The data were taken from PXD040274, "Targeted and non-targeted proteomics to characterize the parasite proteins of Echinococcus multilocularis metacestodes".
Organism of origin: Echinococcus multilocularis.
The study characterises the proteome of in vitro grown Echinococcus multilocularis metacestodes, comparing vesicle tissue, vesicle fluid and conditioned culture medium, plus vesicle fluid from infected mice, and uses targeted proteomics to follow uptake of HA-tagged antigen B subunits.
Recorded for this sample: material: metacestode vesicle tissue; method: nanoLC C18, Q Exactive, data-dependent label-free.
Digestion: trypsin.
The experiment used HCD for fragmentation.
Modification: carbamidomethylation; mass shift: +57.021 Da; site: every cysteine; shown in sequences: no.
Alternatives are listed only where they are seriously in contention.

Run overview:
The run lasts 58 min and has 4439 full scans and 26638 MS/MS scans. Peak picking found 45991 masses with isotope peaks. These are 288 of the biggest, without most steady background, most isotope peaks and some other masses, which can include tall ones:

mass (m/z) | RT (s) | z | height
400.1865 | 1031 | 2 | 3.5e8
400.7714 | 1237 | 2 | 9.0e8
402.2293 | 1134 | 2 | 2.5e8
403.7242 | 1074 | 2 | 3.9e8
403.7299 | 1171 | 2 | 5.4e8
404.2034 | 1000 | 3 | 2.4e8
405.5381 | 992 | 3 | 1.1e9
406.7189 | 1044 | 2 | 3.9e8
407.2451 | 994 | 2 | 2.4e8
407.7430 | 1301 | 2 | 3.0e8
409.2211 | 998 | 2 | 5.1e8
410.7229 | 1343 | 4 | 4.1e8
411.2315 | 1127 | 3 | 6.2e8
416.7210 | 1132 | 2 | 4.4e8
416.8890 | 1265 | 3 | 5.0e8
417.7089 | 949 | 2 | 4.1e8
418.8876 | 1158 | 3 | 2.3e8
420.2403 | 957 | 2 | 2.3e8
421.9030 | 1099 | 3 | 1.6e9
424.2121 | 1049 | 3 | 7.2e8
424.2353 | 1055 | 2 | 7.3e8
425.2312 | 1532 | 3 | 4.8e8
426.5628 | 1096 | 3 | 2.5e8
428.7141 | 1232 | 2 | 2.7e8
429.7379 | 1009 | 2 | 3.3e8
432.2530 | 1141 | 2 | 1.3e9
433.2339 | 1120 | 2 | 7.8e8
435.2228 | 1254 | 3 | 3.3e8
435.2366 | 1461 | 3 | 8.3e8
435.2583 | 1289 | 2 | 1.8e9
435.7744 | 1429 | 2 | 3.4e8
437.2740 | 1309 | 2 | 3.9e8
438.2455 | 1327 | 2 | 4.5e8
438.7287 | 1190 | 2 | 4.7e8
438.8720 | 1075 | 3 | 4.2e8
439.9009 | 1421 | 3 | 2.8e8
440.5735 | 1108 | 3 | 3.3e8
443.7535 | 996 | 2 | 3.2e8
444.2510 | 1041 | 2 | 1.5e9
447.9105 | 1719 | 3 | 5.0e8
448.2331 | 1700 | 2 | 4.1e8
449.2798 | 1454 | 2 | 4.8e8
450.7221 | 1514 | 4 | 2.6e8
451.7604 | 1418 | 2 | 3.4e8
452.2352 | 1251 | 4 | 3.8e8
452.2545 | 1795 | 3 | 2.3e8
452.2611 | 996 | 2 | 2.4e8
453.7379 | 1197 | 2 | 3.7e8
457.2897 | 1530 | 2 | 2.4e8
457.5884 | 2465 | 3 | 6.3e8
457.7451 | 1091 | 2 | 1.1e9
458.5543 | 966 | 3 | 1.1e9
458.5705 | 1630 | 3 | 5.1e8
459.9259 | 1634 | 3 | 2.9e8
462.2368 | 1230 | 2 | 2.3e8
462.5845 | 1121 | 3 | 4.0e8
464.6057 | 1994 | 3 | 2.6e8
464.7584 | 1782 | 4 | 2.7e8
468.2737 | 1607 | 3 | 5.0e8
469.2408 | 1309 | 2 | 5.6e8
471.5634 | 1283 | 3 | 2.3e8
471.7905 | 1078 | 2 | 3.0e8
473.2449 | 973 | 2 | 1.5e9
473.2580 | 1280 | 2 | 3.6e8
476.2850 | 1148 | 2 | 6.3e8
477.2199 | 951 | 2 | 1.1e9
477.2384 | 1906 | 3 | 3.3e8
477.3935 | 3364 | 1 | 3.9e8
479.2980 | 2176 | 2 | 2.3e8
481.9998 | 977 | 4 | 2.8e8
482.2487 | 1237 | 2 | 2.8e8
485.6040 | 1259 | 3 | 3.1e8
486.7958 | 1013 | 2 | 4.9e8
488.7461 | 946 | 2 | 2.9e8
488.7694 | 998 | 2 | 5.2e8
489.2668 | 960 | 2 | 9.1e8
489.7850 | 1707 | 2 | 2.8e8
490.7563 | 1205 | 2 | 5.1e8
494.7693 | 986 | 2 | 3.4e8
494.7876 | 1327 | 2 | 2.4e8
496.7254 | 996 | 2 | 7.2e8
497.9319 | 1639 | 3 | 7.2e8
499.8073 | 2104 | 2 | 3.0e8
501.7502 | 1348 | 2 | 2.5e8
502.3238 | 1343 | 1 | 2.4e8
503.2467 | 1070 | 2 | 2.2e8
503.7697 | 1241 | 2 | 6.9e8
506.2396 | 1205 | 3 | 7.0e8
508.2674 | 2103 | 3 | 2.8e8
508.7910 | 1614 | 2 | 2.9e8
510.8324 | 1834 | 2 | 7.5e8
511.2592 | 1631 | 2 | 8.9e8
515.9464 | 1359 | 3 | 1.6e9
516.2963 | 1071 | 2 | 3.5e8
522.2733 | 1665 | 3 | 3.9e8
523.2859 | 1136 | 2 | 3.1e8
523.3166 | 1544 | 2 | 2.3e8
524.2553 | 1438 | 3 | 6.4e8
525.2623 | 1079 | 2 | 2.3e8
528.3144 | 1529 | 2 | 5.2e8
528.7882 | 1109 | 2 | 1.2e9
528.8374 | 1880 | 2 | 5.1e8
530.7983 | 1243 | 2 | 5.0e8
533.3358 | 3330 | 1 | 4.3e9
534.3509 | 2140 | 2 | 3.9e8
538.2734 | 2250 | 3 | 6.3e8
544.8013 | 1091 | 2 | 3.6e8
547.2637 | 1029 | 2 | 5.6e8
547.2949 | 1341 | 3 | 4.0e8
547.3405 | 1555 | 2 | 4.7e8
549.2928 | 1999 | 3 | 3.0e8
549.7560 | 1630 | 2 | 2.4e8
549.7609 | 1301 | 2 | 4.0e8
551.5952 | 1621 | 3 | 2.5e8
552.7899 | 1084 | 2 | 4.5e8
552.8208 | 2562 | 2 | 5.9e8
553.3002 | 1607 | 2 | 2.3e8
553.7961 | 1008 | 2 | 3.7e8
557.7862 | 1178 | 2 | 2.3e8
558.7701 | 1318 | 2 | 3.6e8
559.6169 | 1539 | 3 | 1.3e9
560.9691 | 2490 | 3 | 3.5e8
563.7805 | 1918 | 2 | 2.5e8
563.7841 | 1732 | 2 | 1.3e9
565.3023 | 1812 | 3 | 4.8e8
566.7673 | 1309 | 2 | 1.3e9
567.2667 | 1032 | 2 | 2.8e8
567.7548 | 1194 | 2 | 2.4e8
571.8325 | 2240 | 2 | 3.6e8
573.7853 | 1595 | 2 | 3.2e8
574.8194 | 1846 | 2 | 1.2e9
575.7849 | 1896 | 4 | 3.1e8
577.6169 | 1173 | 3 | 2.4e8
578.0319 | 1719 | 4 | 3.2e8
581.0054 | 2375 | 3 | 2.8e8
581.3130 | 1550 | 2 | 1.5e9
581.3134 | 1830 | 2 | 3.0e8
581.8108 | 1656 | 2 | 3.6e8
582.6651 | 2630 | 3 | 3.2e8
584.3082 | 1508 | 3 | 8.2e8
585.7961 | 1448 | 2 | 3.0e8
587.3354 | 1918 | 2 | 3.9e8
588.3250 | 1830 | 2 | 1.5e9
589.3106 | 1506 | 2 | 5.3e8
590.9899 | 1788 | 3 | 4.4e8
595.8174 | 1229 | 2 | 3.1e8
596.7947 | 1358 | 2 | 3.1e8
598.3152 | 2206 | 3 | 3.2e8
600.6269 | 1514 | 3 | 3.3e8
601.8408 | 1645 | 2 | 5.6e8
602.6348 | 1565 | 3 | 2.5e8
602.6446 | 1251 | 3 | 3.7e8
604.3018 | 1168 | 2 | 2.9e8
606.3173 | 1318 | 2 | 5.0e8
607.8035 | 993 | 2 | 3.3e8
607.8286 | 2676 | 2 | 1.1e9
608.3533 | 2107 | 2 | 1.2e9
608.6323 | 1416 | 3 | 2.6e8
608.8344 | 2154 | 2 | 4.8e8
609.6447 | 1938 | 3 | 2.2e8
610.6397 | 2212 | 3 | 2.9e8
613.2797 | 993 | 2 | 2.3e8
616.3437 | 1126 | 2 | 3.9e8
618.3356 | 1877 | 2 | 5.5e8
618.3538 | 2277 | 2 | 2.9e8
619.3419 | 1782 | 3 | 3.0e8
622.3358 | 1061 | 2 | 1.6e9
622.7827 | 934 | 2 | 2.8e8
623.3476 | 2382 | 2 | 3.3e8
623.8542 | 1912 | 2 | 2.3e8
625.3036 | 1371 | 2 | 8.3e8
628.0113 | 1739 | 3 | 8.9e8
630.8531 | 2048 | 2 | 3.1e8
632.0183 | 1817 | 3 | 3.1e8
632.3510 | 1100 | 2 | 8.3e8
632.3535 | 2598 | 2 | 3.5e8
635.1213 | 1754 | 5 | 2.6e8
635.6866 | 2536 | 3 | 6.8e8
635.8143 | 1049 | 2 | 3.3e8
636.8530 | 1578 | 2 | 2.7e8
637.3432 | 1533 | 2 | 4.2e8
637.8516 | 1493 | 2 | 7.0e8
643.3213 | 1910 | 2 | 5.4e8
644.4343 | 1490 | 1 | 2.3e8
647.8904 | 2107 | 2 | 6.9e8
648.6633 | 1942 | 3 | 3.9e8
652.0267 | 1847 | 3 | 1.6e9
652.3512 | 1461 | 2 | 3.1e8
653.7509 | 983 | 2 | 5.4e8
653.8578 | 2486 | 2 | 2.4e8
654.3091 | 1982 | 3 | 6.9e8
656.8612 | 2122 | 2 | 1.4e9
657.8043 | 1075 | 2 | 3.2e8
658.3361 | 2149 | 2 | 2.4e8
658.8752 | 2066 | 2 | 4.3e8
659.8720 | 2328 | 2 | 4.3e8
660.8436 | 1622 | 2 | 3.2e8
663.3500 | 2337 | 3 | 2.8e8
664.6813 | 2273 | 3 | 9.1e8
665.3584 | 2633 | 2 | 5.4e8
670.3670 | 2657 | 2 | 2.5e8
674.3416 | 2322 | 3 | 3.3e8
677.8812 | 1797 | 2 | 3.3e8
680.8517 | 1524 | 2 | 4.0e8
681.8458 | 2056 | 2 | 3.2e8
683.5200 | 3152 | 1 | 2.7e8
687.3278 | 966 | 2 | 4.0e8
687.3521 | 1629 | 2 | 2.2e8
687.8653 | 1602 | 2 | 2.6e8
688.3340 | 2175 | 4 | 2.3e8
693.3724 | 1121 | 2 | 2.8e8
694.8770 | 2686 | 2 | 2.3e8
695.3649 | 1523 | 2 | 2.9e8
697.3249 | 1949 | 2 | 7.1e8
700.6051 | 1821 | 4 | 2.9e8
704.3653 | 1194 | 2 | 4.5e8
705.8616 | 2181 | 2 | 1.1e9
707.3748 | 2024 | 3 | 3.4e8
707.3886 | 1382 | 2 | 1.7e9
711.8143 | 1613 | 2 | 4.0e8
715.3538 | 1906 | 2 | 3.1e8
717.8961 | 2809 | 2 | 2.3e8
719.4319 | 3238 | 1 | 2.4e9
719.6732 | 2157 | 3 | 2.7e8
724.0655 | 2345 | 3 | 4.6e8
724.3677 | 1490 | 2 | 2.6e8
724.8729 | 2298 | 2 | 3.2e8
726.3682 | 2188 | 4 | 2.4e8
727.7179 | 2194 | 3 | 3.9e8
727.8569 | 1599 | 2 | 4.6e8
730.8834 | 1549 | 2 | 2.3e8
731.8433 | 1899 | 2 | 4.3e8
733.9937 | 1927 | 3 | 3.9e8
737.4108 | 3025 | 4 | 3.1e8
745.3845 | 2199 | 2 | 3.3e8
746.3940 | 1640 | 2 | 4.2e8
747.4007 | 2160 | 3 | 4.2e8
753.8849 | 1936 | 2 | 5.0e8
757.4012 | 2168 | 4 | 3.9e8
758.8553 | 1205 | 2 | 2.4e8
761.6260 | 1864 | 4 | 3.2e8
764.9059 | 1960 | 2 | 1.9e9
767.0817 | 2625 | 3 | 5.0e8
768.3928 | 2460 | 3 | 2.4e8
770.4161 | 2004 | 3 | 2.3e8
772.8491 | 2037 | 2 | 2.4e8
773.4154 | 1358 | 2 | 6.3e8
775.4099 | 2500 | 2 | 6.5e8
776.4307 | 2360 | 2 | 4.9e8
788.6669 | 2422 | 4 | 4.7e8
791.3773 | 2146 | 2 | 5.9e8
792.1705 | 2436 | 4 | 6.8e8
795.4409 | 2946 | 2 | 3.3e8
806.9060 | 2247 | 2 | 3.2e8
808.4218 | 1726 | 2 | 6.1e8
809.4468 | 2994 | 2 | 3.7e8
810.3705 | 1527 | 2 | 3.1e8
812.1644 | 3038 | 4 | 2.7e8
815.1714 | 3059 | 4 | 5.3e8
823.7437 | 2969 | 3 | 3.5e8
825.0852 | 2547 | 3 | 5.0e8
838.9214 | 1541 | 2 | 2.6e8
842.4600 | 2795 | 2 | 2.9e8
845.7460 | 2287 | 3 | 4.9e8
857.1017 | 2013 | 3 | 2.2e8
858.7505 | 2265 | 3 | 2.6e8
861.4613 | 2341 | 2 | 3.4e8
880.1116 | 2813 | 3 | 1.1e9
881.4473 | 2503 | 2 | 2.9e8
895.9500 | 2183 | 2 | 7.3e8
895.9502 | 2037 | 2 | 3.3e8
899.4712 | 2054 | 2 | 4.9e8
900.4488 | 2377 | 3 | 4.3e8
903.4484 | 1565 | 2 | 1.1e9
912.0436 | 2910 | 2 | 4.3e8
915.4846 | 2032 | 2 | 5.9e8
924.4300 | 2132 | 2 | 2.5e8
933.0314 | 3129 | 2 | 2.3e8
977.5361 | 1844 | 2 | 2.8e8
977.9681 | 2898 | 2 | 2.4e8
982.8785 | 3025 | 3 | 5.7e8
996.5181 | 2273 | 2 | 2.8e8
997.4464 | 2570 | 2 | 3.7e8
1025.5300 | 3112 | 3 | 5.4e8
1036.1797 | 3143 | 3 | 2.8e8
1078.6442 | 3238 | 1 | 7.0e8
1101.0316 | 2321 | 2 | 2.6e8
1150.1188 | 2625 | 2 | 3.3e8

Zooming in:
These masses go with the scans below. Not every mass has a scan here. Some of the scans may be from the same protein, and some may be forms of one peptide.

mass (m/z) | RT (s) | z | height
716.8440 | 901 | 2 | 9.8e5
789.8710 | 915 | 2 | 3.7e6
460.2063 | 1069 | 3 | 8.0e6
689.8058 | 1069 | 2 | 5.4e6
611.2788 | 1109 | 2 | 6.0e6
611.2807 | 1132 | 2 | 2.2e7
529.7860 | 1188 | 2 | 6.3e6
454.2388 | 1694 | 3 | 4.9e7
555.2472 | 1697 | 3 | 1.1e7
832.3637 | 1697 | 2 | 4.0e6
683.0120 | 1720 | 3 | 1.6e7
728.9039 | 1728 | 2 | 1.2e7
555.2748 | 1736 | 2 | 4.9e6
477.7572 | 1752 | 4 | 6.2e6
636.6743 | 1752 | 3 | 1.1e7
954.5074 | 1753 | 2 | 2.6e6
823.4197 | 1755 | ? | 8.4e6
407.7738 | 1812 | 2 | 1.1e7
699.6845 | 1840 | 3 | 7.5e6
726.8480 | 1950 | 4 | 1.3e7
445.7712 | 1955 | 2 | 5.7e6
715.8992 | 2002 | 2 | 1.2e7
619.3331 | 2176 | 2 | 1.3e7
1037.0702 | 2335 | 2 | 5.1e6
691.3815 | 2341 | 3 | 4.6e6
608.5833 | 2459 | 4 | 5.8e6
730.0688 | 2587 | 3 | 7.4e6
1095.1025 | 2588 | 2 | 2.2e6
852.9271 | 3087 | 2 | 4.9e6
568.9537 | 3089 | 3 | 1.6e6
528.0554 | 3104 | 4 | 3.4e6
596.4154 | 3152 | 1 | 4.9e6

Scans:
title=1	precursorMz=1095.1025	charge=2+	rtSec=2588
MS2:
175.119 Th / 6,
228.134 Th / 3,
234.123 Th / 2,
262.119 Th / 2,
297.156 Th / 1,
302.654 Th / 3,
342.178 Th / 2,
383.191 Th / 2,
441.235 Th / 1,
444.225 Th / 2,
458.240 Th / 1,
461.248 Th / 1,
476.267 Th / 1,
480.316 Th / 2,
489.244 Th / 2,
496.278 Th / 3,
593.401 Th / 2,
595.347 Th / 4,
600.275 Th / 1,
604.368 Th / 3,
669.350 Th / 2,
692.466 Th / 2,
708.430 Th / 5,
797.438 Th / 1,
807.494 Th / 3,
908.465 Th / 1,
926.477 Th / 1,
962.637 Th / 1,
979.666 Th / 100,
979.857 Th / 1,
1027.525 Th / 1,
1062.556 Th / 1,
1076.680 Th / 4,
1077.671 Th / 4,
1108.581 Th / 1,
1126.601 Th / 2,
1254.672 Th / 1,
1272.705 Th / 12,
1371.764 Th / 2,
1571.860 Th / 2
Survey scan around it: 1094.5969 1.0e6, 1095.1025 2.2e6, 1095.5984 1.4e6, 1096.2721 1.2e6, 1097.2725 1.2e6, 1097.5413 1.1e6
Fragment ions:
1272.71,y11
604.37,y5
228.13,b3
489.24,b5
1371.76,y12
342.18,b4
1571.86,y14
1062.56,y9
600.28,b6-NH3
476.27,y4
461.25,a5
1254.67,y11-H2O
Top candidate: GGINFQSLVPLTELDKETVK selected as M+1, 90%

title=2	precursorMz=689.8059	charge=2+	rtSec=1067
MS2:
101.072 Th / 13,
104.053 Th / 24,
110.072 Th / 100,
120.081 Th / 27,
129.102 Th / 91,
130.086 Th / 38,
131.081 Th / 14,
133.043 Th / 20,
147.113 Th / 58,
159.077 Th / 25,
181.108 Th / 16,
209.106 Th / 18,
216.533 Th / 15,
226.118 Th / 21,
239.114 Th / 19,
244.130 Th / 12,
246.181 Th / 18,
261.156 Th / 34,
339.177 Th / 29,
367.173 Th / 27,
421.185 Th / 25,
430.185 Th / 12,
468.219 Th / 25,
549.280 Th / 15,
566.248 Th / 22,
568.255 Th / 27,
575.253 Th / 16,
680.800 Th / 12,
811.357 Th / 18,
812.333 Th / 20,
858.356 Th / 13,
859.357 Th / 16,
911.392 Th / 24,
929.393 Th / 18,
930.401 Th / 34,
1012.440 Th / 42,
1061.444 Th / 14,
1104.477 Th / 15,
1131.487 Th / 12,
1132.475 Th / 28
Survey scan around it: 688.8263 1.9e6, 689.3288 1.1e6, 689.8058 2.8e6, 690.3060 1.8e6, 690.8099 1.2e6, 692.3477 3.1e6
Fragment ions:
110.07,H immonium
129.10,y1-H2O
147.11,y1
1012.44,y8
130.09,y1-NH3
261.16,y2
339.18,a4
1132.48,y9-NH3
120.08,F immonium
568.26,y4
367.17,b4
421.19,y3
159.08,b2
468.22,b5
911.39,y7
566.25,y9-H2O^2
133.04,C(cam) immonium
239.11,internal HT
811.36,b8
575.25,y9^2
549.28,b6-H2O
131.08,a2
680.80,precursor-H2O^2
244.13,y2-NH3
1131.49,y9-H2O
Top candidate: SAAHTVEDFCNK, 99%

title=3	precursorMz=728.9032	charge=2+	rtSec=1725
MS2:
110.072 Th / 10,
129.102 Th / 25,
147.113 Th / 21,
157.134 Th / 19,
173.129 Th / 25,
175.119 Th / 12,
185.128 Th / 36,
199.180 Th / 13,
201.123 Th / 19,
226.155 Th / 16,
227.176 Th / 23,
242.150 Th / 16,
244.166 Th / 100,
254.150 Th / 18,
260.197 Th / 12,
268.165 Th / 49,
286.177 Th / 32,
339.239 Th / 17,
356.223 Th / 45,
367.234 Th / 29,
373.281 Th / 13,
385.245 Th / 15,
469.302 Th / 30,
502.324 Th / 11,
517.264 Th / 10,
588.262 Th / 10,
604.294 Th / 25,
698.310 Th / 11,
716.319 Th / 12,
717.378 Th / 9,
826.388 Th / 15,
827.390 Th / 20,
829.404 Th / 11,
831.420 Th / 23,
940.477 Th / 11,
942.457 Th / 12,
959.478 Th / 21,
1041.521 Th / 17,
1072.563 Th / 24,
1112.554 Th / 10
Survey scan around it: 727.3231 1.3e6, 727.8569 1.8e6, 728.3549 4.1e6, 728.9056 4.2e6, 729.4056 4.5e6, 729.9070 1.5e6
Fragment ions:
244.17,y2
268.17,b3-H2O
185.13,b2
286.18,b3
367.23,b4-H2O
604.29,y6
129.10,y1-H2O
173.13,internal TV-CO
1072.56,y10
831.42,y8
959.48,y9
147.11,y1
201.12,internal TV
157.13,a2
242.15,internal IQ
226.16,y2-H2O
385.25,b4
942.46,y9-NH3
517.26,y5
717.38,y7
Top candidate: IATVIQNISSADPK, 99%

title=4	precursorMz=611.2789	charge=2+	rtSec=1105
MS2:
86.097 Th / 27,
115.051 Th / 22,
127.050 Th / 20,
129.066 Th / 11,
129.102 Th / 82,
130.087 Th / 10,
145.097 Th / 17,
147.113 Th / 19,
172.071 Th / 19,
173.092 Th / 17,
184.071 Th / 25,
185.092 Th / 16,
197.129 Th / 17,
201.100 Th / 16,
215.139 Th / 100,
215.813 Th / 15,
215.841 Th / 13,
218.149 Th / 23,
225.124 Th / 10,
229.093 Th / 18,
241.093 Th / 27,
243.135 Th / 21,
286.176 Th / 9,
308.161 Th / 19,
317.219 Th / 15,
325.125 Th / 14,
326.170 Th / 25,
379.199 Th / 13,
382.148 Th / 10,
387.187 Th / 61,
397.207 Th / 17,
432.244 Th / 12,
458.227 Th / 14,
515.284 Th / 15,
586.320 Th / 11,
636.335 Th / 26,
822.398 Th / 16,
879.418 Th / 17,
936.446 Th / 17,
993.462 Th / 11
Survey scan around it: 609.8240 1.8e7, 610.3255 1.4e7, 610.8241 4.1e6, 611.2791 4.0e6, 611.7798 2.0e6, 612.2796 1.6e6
Fragment ions:
129.10,y1-H2O
636.34,y6
218.15,y2
115.05,b2
172.07,b3
147.11,y1
229.09,b4
936.45,y10
879.42,y9
822.40,y8
201.10,a4
317.22,y3
325.13,b6-H2O
432.24,y4
993.46,y11
382.15,b7-H2O
130.09,y1-NH3
Top candidate: GGGGGGGGEGFDVAK, 99%

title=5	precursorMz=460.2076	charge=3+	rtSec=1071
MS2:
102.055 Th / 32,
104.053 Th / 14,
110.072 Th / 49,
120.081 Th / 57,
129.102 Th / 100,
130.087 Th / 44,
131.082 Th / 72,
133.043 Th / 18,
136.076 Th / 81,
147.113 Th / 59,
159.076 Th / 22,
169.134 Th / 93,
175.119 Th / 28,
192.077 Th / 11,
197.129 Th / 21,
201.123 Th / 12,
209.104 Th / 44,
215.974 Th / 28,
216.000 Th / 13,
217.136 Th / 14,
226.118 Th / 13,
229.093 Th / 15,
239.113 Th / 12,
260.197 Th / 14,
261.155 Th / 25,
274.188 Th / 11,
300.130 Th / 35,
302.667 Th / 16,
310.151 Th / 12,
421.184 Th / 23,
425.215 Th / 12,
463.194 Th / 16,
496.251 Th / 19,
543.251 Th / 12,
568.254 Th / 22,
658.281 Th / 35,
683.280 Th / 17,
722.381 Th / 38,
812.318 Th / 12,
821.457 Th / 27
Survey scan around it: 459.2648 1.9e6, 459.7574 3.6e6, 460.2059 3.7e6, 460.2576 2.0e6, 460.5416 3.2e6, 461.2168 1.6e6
The same neutral mass as scan 2, in a different charge state and at about the same time. Recurring here: scan 2's b2, y1, y2, y3 and y4.
Fragment ions:
129.10,y1-H2O
131.08,y2^2
147.11,y1
120.08,F immonium
110.07,H immonium
130.09,y1-NH3
102.06,E immonium
261.16,y2
421.18,y3
568.25,y4
159.08,b2
133.04,C(cam) immonium
683.28,y5
812.32,y6
310.15,internal AHT
Top candidate: SAAHTVEDFCNK, 99%

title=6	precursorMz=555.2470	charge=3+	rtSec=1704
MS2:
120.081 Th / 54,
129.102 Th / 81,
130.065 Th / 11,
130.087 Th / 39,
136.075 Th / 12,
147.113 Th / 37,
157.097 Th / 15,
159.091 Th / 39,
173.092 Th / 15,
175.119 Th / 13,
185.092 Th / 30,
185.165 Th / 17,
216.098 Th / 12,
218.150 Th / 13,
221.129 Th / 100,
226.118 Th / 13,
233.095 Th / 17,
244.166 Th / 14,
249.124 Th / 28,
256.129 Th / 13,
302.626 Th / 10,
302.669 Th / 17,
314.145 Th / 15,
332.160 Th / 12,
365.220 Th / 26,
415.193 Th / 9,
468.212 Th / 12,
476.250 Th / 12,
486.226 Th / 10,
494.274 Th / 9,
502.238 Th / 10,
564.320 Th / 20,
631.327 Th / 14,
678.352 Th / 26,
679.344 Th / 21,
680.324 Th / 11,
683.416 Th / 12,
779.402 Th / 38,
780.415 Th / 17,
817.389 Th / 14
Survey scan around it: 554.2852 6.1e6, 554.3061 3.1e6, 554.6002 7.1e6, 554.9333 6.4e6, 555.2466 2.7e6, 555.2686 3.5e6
Fragment ions:
159.09,W immonium
817.39,y7
631.33,y5
175.12,y1
136.08,Y immonium
502.24,y8^2
494.27,y4
Top candidate: NSWGTDWGEHGYVR, 90%

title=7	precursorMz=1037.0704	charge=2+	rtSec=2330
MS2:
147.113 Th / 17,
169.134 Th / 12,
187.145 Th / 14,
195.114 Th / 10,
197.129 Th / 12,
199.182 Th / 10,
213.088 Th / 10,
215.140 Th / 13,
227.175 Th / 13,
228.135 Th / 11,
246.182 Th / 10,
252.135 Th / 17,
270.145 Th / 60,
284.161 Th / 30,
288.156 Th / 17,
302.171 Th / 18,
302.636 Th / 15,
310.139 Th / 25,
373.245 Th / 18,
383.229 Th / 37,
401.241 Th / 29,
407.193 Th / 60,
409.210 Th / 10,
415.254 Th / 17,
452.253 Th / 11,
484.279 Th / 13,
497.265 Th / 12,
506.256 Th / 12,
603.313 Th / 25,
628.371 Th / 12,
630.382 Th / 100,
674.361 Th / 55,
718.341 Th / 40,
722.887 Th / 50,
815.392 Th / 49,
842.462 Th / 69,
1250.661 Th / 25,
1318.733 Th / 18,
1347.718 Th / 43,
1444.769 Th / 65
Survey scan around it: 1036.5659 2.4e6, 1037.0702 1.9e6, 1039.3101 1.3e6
Fragment ions:
630.38,y6
842.46,y8
1444.77,y14
407.19,internal PPPD
270.15,b3-H2O
674.36,y13^2
722.89,y14^2
1347.72,y13
383.23,b4-H2O
284.16,internal STL-H2O
401.24,b4
1250.66,y12
603.31,internal PPPDPV
310.14,internal PPD
373.25,a4
302.17,internal STL
147.11,y1
415.25,internal STLI
288.16,b3
187.15,internal TL-CO
215.14,internal TL
484.28,internal PSSLV
227.18,internal LI
197.13,internal PV
169.13,internal PV-CO
628.37,b6
228.14,internal IN
199.18,internal LI-CO
213.09,internal PD
409.21,internal PDPV
246.18,y2
195.11,internal PP
Top candidate: VSTLINPPPDPVPDPSSLVK selected as M+1, 90%

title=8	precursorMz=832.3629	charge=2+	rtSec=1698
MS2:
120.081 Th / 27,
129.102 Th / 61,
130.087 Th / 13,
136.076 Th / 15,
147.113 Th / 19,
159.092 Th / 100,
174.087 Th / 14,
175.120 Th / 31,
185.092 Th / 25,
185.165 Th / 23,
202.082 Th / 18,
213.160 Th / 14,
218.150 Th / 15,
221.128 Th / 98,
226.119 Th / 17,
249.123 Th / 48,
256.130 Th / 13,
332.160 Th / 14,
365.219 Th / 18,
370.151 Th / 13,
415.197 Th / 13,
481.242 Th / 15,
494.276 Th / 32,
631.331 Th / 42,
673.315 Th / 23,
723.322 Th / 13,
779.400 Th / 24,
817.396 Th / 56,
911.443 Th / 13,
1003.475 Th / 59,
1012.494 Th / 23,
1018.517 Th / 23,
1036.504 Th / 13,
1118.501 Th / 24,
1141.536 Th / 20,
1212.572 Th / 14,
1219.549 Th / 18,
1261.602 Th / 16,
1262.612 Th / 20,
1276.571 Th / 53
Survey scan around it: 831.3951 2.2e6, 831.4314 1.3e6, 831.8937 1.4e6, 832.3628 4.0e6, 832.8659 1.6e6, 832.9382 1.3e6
The same neutral mass as scan 6, at another charge and at about the same time. The peaks in common include that scan's y1, y4, y5 and y7.
Fragment ions:
159.09,W immonium
1003.48,y8
817.40,y7
1276.57,y11
631.33,y5
494.28,y4
175.12,y1
1118.50,y9
1219.55,y10
202.08,b2
136.08,Y immonium
174.09,a2
370.15,b3-H2O
723.32,y12-NH3^2
Top candidate: NSWGTDWGEHGYVR, 99%

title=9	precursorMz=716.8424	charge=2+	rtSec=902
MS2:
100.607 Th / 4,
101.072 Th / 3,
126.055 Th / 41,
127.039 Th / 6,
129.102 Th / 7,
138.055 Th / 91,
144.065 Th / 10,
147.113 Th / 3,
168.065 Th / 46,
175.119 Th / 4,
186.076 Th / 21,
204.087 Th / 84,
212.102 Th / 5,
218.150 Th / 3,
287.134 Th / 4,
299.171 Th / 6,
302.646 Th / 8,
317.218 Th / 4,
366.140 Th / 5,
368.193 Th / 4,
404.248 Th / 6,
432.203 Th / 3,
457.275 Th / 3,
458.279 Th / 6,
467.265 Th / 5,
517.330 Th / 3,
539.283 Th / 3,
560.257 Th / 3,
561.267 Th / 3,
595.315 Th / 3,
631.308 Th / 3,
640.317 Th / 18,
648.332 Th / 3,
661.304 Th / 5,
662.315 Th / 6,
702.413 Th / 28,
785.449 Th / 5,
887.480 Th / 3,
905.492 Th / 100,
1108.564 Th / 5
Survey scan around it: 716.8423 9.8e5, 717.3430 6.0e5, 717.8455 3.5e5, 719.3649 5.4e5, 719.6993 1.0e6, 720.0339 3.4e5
Fragment ions:
905.49,Y1
138.06,HexNAc fragment
204.09,HexNAc
168.07,HexNAc-2H2O
702.41,Y0
186.08,HexNAc-H2O
144.07,HexNAc fragment
129.10,y1-H2O
404.25,y4
299.17,b3
467.27,b5-H2O
366.14,HexHexNAc
1108.56,Y2
368.19,b4-H2O
317.22,y3
218.15,y2
147.11,y1
517.33,y5
539.28,b6-NH3
Top candidate: AN[+730.2644]ISVAK, 90%

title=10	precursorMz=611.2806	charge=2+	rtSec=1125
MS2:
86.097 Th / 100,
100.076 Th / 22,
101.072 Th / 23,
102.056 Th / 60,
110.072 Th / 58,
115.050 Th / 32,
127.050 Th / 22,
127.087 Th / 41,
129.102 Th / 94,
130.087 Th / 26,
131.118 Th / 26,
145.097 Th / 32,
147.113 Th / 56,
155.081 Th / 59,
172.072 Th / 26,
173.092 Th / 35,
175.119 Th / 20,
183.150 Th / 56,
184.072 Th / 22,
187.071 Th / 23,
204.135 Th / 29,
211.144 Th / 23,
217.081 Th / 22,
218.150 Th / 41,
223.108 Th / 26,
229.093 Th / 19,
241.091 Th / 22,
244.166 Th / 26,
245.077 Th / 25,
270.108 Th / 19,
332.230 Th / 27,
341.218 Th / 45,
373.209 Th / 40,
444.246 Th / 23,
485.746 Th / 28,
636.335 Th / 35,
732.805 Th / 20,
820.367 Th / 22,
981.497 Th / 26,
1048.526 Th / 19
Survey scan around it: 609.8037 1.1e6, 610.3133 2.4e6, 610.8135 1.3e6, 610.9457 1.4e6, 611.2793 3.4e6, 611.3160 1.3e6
The same precursor as scan 4 and at about the same time. The peaks in common include scan 4's b2, b3, b4, y1, y2 and y6.
Fragment ions:
129.10,y1-H2O
102.06,E immonium
147.11,y1
218.15,y2
636.34,y6
115.05,b2
172.07,b3
130.09,y1-NH3
229.09,b4
Top candidate: GGGGGGGGEGFDVAK, 90%

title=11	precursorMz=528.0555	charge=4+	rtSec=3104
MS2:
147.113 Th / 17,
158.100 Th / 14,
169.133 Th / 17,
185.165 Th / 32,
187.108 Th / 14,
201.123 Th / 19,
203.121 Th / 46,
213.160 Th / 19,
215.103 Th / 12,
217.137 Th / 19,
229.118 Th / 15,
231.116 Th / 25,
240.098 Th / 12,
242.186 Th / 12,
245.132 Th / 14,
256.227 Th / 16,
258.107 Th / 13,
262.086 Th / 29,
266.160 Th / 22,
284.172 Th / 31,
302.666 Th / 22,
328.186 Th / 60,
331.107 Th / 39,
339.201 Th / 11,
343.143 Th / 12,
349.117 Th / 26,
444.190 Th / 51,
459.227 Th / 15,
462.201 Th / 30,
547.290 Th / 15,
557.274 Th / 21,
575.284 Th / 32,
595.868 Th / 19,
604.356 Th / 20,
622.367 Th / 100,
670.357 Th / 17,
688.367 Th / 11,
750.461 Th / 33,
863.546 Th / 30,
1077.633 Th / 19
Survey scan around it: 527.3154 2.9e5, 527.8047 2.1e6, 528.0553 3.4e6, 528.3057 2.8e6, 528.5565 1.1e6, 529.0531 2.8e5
Fragment ions:
622.37,y5
328.19,internal VLD
444.19,b4-H2O
203.12,internal MV-CO
331.11,b3-H2O
750.46,y6
185.17,internal VL-CO
575.28,b5
284.17,y2
462.20,b4
863.55,y7
262.09,b2
349.12,b3
231.12,internal MV
266.16,y2-H2O
557.27,b5-H2O
1077.63,y9
595.87,y10^2
201.12,internal SL
217.14,internal LM-CO
213.16,internal VL
670.36,b6-H2O
147.11,y1
547.29,a5
459.23,internal MVLD
229.12,internal LD
245.13,internal LM
187.11,internal DV-CO
242.19,internal LK
215.10,internal DV
339.20,internal PLQ
688.37,b6
Top candidate: TCSLILMVLDVLKPLQHK selected as M+1, 99%

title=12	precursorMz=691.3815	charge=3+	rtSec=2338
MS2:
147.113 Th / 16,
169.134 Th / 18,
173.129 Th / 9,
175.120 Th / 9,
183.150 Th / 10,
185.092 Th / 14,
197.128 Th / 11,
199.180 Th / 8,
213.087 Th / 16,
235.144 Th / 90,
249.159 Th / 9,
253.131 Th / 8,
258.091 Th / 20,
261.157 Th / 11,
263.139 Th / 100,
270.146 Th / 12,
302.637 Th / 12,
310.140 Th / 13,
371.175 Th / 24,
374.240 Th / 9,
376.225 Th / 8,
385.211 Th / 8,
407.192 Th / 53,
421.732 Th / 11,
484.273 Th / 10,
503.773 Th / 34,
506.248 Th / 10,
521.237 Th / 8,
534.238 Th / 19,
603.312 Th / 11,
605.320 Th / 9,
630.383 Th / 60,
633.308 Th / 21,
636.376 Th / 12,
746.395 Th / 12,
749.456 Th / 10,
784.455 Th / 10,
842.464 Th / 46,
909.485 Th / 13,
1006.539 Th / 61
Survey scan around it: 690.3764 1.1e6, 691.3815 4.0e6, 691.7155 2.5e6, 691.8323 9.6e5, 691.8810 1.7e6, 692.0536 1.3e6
Fragment ions:
630.38,y6
842.46,y8
147.11,y1
270.15,b3-H2O
421.73,y8^2
Top candidate: VSTLINPPPDPVPDPSSLVK, 60%

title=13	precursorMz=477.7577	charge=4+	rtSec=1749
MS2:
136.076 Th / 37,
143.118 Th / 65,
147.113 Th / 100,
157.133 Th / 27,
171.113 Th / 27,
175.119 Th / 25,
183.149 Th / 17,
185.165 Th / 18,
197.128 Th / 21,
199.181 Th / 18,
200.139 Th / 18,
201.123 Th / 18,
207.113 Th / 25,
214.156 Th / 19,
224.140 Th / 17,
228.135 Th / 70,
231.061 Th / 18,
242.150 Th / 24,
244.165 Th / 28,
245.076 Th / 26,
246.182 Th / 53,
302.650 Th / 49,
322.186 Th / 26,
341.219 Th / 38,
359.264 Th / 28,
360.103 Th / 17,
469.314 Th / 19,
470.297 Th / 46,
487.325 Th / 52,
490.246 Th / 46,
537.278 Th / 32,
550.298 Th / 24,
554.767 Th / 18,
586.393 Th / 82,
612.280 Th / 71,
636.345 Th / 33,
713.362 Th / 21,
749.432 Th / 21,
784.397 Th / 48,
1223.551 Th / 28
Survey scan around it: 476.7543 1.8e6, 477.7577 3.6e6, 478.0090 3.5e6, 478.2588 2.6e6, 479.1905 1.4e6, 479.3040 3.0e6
Fragment ions:
147.11,y1
586.39,y5
612.28,b11^2
228.14,internal VQ
246.18,y2
487.33,y4
490.25,b9^2
470.30,y4-NH3
341.22,internal VQI
636.35,b6
537.28,b5
244.17,y4^2
359.26,y3
1223.55,b11
245.08,internal DE
242.15,internal QI
749.43,b7
469.31,y4-H2O
214.16,internal QI-CO
231.06,internal DD
554.77,b10^2
200.14,internal VQ-CO
360.10,internal DDE
Top candidate: VGKDHVLDDEDVVQIVK, 99%

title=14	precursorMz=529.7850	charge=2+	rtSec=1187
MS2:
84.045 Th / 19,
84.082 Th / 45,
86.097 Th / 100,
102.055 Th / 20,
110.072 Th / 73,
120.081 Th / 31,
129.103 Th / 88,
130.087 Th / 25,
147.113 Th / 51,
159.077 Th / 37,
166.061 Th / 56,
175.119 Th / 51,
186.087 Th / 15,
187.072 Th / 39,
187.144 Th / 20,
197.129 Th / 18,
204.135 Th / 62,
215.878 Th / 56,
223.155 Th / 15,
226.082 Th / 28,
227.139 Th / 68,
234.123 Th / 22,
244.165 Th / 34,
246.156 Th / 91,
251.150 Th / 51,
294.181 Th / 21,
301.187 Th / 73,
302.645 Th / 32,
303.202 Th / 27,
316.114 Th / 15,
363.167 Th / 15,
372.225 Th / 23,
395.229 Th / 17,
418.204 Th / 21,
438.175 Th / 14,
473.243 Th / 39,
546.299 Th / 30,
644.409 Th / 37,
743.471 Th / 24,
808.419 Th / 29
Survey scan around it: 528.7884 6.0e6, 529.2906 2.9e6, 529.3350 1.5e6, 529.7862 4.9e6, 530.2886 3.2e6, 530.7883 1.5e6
Fragment ions:
86.10,L/I immonium
129.10,y1-H2O
110.07,H immonium
147.11,y1
251.15,b2
84.08,K-NH3 immonium
473.24,y8^2
120.08,F immonium
808.42,y7
130.09,y1-NH3
294.18,y2
395.23,y3
223.16,a2
438.18,internal HNAD
Top candidate: IHNADITFK, 99%

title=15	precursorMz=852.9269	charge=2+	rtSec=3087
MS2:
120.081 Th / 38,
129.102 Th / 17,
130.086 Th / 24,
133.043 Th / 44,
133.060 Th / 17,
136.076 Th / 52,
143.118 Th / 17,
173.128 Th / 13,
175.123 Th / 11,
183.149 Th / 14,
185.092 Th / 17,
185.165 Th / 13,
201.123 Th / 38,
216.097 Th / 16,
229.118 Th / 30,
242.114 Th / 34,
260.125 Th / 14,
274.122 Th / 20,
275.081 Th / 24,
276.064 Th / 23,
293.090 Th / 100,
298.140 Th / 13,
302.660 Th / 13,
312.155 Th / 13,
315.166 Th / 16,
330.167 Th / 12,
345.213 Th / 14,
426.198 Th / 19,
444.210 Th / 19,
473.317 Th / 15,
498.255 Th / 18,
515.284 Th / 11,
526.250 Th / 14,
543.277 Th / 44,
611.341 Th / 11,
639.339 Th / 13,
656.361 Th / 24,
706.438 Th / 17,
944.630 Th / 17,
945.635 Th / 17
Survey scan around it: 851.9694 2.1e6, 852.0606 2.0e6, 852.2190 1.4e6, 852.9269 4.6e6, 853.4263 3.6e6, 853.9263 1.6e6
Fragment ions:
293.09,y2
543.28,b5
133.04,C(cam) immonium
201.12,a2
229.12,b2
275.08,y2-H2O
656.36,b6
276.06,y2-NH3
274.12,internal LC
426.20,b4-H2O
444.21,b4
133.06,y1
216.10,internal TN
315.17,internal TNV
526.25,b5-NH3
312.16,b3-H2O
639.34,b6-NH3
330.17,b3
515.28,a5
Top candidate: DLTNVLLQTVDSLCN, 99%

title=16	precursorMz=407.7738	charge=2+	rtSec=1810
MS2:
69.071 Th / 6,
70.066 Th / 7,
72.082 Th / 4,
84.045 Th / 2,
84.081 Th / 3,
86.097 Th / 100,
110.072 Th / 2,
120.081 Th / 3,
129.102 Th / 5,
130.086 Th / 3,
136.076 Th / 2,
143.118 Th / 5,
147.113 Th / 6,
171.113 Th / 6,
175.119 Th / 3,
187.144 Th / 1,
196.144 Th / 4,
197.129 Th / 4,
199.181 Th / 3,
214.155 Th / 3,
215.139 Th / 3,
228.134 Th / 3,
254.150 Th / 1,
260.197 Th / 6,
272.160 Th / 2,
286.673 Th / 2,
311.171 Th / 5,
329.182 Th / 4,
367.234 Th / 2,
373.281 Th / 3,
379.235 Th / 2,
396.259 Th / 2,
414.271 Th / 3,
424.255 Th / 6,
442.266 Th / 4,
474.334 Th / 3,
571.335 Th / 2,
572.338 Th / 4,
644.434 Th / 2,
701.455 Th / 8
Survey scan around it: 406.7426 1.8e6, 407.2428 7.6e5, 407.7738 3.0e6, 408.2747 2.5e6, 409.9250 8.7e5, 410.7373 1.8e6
Fragment ions:
86.10,L/I immonium
701.46,y7
424.26,b5-H2O
147.11,y1
260.20,y2
171.11,b2
129.10,y1-H2O
143.12,a2
329.18,internal GGIT
197.13,internal IT-H2O
442.27,b5
84.08,K-NH3 immonium
228.13,b3
215.14,internal IT
414.27,a5
130.09,y1-NH3
373.28,y3
272.16,internal GIT
644.43,y6
187.14,internal IT-CO
254.15,internal GIT-H2O
Top candidate: IGGITLLK, 99%

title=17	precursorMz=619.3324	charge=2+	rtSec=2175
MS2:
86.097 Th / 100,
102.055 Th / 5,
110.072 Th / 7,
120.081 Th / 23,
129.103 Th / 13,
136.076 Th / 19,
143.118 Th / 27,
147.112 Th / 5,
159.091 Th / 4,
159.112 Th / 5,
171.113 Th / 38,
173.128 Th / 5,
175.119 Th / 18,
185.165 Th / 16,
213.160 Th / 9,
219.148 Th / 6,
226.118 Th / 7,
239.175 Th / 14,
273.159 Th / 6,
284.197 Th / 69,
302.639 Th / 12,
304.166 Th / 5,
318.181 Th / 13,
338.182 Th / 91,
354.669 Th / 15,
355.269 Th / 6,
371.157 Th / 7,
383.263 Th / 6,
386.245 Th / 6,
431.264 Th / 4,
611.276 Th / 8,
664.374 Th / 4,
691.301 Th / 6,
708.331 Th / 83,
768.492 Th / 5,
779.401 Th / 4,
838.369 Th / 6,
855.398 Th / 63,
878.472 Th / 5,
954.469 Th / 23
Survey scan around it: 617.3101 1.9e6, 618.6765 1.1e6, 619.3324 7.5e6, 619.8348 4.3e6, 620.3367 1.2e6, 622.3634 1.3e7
Fragment ions:
86.10,L/I immonium
338.18,y2
708.33,y6
284.20,b3
855.40,y7
171.11,b2
143.12,a2
120.08,F immonium
954.47,y8
136.08,Y immonium
175.12,y1
185.17,internal LV-CO
354.67,y6^2
213.16,internal LV
611.28,y5
371.16,internal PSAD
355.27,a4
691.30,y6-NH3
383.26,b4
838.37,y7-NH3
Top candidate: GLLVFPSADYR, 99%

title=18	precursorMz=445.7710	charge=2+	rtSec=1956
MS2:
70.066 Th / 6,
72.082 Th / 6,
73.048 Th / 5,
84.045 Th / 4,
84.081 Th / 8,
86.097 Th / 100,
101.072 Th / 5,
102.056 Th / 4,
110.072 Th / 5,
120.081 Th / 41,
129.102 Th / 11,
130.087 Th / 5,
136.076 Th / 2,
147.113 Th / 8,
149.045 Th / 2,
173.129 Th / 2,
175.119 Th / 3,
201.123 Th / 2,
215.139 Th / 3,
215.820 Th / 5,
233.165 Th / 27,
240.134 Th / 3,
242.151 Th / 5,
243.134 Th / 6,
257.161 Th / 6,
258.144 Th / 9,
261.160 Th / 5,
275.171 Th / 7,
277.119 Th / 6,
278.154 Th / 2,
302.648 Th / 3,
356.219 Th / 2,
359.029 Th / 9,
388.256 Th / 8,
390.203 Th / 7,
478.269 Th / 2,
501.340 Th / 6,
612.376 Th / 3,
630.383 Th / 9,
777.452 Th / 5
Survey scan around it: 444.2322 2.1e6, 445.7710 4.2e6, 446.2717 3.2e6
Fragment ions:
86.10,L/I immonium
120.08,F immonium
233.17,a2
129.10,y1-H2O
258.14,y2-NH3
630.38,y5
147.11,y1
84.08,K-NH3 immonium
388.26,y3
275.17,y2
390.20,b3
257.16,y2-H2O
243.13,internal EL
277.12,internal FE
501.34,y4
242.15,internal LQ
261.16,b2
101.07,Q immonium
777.45,y6
130.09,y1-NH3
102.06,E immonium
84.05,E-H2O immonium
215.14,internal EL-CO
612.38,y5-H2O
356.22,internal ELL
Top candidate: LFELLQK, 99%

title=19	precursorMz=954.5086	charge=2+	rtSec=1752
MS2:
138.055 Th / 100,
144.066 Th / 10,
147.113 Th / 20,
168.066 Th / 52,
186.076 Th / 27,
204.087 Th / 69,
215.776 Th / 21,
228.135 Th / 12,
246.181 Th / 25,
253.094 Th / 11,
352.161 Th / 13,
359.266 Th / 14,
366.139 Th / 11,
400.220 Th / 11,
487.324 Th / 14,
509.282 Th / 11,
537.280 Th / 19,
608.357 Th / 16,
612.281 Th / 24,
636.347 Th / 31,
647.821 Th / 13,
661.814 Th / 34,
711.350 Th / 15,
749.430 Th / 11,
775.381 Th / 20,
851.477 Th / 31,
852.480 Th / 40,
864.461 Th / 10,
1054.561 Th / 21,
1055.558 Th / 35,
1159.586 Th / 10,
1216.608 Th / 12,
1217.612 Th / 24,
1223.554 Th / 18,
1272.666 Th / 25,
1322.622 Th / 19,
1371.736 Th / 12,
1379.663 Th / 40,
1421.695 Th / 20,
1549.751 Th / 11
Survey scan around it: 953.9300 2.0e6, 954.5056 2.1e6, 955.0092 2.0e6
Same neutral mass as scan 13, at another charge and at about the same time. Recurring here: that scan's b6, b7, b11, b11^2, y1, y2, y3 and y4.
Fragment ions:
661.81,b12^2
636.35,b6
246.18,y2
1272.67,y11
612.28,b11^2
775.38,b14^2
147.11,y1
1421.70,b13
1322.62,b12
537.28,b5
1223.55,b11
711.35,b13^2
359.27,y3
487.32,y4
352.16,internal DHV
1371.74,y12
749.43,b7
509.28,a5
1549.75,b14
400.22,b4
864.46,b8
1159.59,y10
Top candidate: VGKDHVLDDEDVVQIVK, 99%

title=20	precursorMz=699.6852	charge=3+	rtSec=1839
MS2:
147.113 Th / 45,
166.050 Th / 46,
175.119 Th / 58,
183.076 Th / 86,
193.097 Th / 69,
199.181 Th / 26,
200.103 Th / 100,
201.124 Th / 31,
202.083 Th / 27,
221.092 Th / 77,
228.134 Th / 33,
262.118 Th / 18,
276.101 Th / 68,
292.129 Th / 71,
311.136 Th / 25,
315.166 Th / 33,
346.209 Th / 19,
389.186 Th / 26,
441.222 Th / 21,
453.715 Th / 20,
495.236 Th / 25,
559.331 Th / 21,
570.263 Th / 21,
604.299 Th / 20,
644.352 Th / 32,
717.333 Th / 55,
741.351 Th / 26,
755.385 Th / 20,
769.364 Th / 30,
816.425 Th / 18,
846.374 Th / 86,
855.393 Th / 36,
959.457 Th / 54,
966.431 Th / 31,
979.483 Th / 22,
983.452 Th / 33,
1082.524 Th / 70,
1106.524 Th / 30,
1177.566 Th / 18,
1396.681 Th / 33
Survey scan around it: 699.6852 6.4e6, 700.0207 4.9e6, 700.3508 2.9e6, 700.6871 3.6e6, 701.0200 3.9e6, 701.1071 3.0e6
Fragment ions:
200.10,b2
183.08,b2-NH3
1082.52,y9
276.10,internal SGM
147.11,y1
855.39,y7
1396.68,y12
983.45,y8
315.17,internal LSN
966.43,y8-NH3
389.19,internal SGML
741.35,y6
604.30,y5
755.39,y13^2
346.21,y3
Top candidate: AQSGMLLSNIVQNHEEAQK, 99%

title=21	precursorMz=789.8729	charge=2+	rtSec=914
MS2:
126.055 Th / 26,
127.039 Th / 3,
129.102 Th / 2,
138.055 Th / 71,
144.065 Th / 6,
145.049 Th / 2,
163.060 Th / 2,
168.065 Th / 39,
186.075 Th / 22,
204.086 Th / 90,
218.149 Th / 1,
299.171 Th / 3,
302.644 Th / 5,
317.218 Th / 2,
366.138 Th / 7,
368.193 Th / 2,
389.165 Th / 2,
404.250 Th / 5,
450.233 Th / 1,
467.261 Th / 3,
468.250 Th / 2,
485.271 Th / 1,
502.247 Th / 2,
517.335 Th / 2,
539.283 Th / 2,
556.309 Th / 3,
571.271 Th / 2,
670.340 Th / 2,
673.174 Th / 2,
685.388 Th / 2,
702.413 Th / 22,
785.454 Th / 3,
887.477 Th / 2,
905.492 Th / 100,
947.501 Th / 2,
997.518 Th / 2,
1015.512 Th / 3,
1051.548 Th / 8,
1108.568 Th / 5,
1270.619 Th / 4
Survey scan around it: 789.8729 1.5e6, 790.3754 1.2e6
Fragment ions:
905.49,Y1
204.09,HexNAc
138.06,HexNAc fragment
168.07,HexNAc-2H2O
702.41,Y0
186.08,HexNAc-H2O
1051.55,Y1+Fuc
366.14,HexHexNAc
144.07,HexNAc fragment
404.25,y4
1108.57,Y2
1270.62,Y3
299.17,b3
467.26,b5-H2O
556.31,b6
517.34,y5
317.22,y3
539.28,b6-NH3
129.10,y1-H2O
368.19,b4-H2O
485.27,b5
218.15,y2
Top candidate: AN[+876.3223]ISVAK, 90%

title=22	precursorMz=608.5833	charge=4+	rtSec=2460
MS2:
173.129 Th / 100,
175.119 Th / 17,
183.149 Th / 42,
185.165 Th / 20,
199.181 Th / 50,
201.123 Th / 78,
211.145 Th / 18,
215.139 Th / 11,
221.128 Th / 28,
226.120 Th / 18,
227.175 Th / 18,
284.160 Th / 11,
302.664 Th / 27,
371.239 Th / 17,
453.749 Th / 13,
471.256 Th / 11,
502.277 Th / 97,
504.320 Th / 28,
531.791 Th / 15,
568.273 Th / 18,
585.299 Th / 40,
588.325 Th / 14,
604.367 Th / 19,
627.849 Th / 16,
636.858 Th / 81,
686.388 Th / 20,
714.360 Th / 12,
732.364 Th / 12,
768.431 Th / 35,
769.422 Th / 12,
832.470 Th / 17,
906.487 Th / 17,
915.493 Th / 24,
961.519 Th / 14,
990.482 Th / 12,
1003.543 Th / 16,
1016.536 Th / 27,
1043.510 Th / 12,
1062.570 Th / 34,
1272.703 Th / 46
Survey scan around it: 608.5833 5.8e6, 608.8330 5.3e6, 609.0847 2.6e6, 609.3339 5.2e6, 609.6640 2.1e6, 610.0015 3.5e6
Fragment ions:
636.86,y11^2
1272.70,y11
585.30,b6
1062.57,y9
915.49,y16-NH3^2
686.39,y12^2
604.37,y5
568.27,b6-NH3
226.12,b2-H2O
832.47,y7
627.85,y11-H2O^2
531.79,y9^2
588.33,y10^2
961.52,y8
714.36,b7-H2O
732.36,b7
1043.51,b10-NH3
471.26,b5
Top candidate: DKGGINFQSLVPLTELDKETVK, 90%

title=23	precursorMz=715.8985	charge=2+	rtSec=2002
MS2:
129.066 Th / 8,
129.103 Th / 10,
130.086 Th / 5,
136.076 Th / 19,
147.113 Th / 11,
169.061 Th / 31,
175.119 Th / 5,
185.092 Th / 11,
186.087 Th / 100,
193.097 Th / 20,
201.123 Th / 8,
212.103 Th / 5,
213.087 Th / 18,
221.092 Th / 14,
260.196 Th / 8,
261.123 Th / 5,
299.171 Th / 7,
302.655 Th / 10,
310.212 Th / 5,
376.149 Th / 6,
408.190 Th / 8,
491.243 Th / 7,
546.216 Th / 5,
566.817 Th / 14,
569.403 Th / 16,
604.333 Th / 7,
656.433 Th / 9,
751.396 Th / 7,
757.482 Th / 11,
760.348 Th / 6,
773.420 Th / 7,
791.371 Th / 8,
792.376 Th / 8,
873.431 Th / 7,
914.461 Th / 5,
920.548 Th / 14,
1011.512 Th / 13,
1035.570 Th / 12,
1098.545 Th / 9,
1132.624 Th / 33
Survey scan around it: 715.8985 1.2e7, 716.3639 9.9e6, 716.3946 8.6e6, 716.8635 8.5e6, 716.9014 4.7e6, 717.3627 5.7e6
Fragment ions:
186.09,b2
1132.62,y10
169.06,b2-NH3
136.08,Y immonium
213.09,internal PD
569.40,y5
920.55,y8
566.82,y10^2
1035.57,y9
757.48,y7
147.11,y1
185.09,internal SP
129.10,y1-H2O
656.43,y6
260.20,y2
299.17,b3
376.15,internal PDY
310.21,internal PVI
130.09,y1-NH3
Top candidate: GQLPDYTSPVILK, 99%

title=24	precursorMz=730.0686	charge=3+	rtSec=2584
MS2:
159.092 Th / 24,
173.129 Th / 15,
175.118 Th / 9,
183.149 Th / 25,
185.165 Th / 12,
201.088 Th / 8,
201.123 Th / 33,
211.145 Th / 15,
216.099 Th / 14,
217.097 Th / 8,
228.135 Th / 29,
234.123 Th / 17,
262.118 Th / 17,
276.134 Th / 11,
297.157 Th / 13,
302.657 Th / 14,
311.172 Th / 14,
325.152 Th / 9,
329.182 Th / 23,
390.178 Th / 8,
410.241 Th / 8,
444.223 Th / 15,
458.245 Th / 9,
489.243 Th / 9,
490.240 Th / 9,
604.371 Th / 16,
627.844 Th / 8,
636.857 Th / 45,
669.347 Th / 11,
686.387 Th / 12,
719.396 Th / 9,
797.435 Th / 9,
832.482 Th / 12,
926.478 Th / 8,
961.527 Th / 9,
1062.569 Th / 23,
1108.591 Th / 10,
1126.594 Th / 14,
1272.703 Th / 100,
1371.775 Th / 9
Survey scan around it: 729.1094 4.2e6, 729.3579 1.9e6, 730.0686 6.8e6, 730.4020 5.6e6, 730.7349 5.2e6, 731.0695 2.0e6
Relative to scan 22, the neutral mass is about 243.12 Da lighter. The peaks in common include that scan's y5, y7, y8, y9, y11, y11^2 and y12^2. Moved by the same mass: scan 22's b5 to 228.14 (b3 here), b7 to 489.24 (b5 here).
Fragment ions:
1272.70,y11
636.86,y11^2
201.12,internal SL
228.14,b3
183.15,internal PL-CO
329.18,internal QSL
1062.57,y9
234.12,internal NF-CO
262.12,internal NF
604.37,y5
211.15,internal PL
173.13,internal SL-CO
216.10,internal QS
311.17,internal QSL-H2O
832.48,y7
686.39,y12^2
669.35,internal PLTELD
276.13,internal FQ
961.53,y8
489.24,b5
325.15,b4-NH3
1371.78,y12
719.40,y6
627.84,y11-H2O^2
390.18,internal NFQ
Top candidate: GGINFQSLVPLTELDKETVK, 90%

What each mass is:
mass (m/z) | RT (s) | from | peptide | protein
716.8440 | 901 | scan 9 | AN[+730.2644]ISVAK | Cathepsin L (A0A068Y344)
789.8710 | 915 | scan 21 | AN[+876.3223]ISVAK | Cathepsin L (A0A068Y344)
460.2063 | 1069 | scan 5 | SAAHTVEDFCNK | Developmentally regulated gtp binding protein 1 (A0A087W2B0)
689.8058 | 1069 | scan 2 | SAAHTVEDFCNK | Developmentally regulated gtp binding protein 1 (A0A087W2B0)
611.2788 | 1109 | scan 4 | GGGGGGGGEGFDVAK | Developmentally regulated gtp binding protein 1 (A0A087W2B0)
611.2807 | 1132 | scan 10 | GGGGGGGGEGFDVAK | Developmentally regulated gtp binding protein 1 (A0A087W2B0)
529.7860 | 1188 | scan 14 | IHNADITFK | Developmentally regulated gtp binding protein 1 (A0A087W2B0)
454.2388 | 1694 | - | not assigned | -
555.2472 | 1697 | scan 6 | NSWGTDWGEHGYVR | Cathepsin L (A0A068Y344)
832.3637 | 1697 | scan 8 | NSWGTDWGEHGYVR | Cathepsin L (A0A068Y344)
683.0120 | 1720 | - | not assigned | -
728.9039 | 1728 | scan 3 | IATVIQNISSADPK | Hsp70 binding protein (A0A068YEL4)
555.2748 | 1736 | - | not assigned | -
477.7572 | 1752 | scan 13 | VGKDHVLDDEDVVQIVK | Developmentally regulated gtp binding protein 1 (A0A087W2B0)
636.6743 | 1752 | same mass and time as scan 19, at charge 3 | VGKDHVLDDEDVVQIVK | Developmentally regulated gtp binding protein 1 (A0A087W2B0)
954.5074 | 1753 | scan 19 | VGKDHVLDDEDVVQIVK | Developmentally regulated gtp binding protein 1 (A0A087W2B0)
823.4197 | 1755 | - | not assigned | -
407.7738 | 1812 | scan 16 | IGGITLLK | Hsp70 binding protein (A0A068YEL4)
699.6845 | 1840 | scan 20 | AQSGMLLSNIVQNHEEAQK | Hsp70 binding protein (A0A068YEL4)
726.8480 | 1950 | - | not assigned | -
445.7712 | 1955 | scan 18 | LFELLQK | Hsp70 binding protein (A0A068YEL4)
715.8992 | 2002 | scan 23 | GQLPDYTSPVILK | Developmentally regulated gtp binding protein 1 (A0A087W2B0)
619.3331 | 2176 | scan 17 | GLLVFPSADYR | Hsp70 binding protein (A0A068YEL4)
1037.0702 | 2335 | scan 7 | VSTLINPPPDPVPDPSSLVK selected as M+1 | Hsp70 binding protein (A0A068YEL4)
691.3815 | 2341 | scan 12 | VSTLINPPPDPVPDPSSLVK (uncertain) | Hsp70 binding protein (A0A068YEL4), if the peptide is right
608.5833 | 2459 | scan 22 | DKGGINFQSLVPLTELDKETVK | Developmentally regulated gtp binding protein 1 (A0A087W2B0)
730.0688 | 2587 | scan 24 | GGINFQSLVPLTELDKETVK | Developmentally regulated gtp binding protein 1 (A0A087W2B0)
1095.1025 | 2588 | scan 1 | GGINFQSLVPLTELDKETVK selected as M+1 | Developmentally regulated gtp binding protein 1 (A0A087W2B0)
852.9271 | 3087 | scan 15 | DLTNVLLQTVDSLCN | Hsp70 binding protein (A0A068YEL4)
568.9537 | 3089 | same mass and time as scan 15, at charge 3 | DLTNVLLQTVDSLCN | Hsp70 binding protein (A0A068YEL4)
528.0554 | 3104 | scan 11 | TCSLILMVLDVLKPLQHK selected as M+1 | Developmentally regulated gtp binding protein 1 (A0A087W2B0)
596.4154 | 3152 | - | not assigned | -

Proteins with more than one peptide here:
- Scans 1, 2, 4, 5, 10, 11, 13, 14, 19, 22, 23 and 24: 8 peptides of Developmentally regulated gtp binding protein 1 (EmuJ_000250600, A0A087W2B0). These scans cover residues 46-60, 140-157, 184-205, 213-221, 299-323 and 349-365 of its 367 residues.
- Scans 3, 7, 15, 16, 17, 18 and 20: 7 peptides of Hsp70 binding protein (EmuJ_000825450, A0A068YEL4). These scans cover residues 89-102, 131-168, 222-228, 299-318 and 351-365 of its 365 residues. Scan 12 may belong here too.
- Scans 6, 8, 9 and 21: 2 peptides of Cathepsin L (EmuJ_000477200, A0A068Y344). These scans cover residues 232-238 and 316-329 of its 348 residues.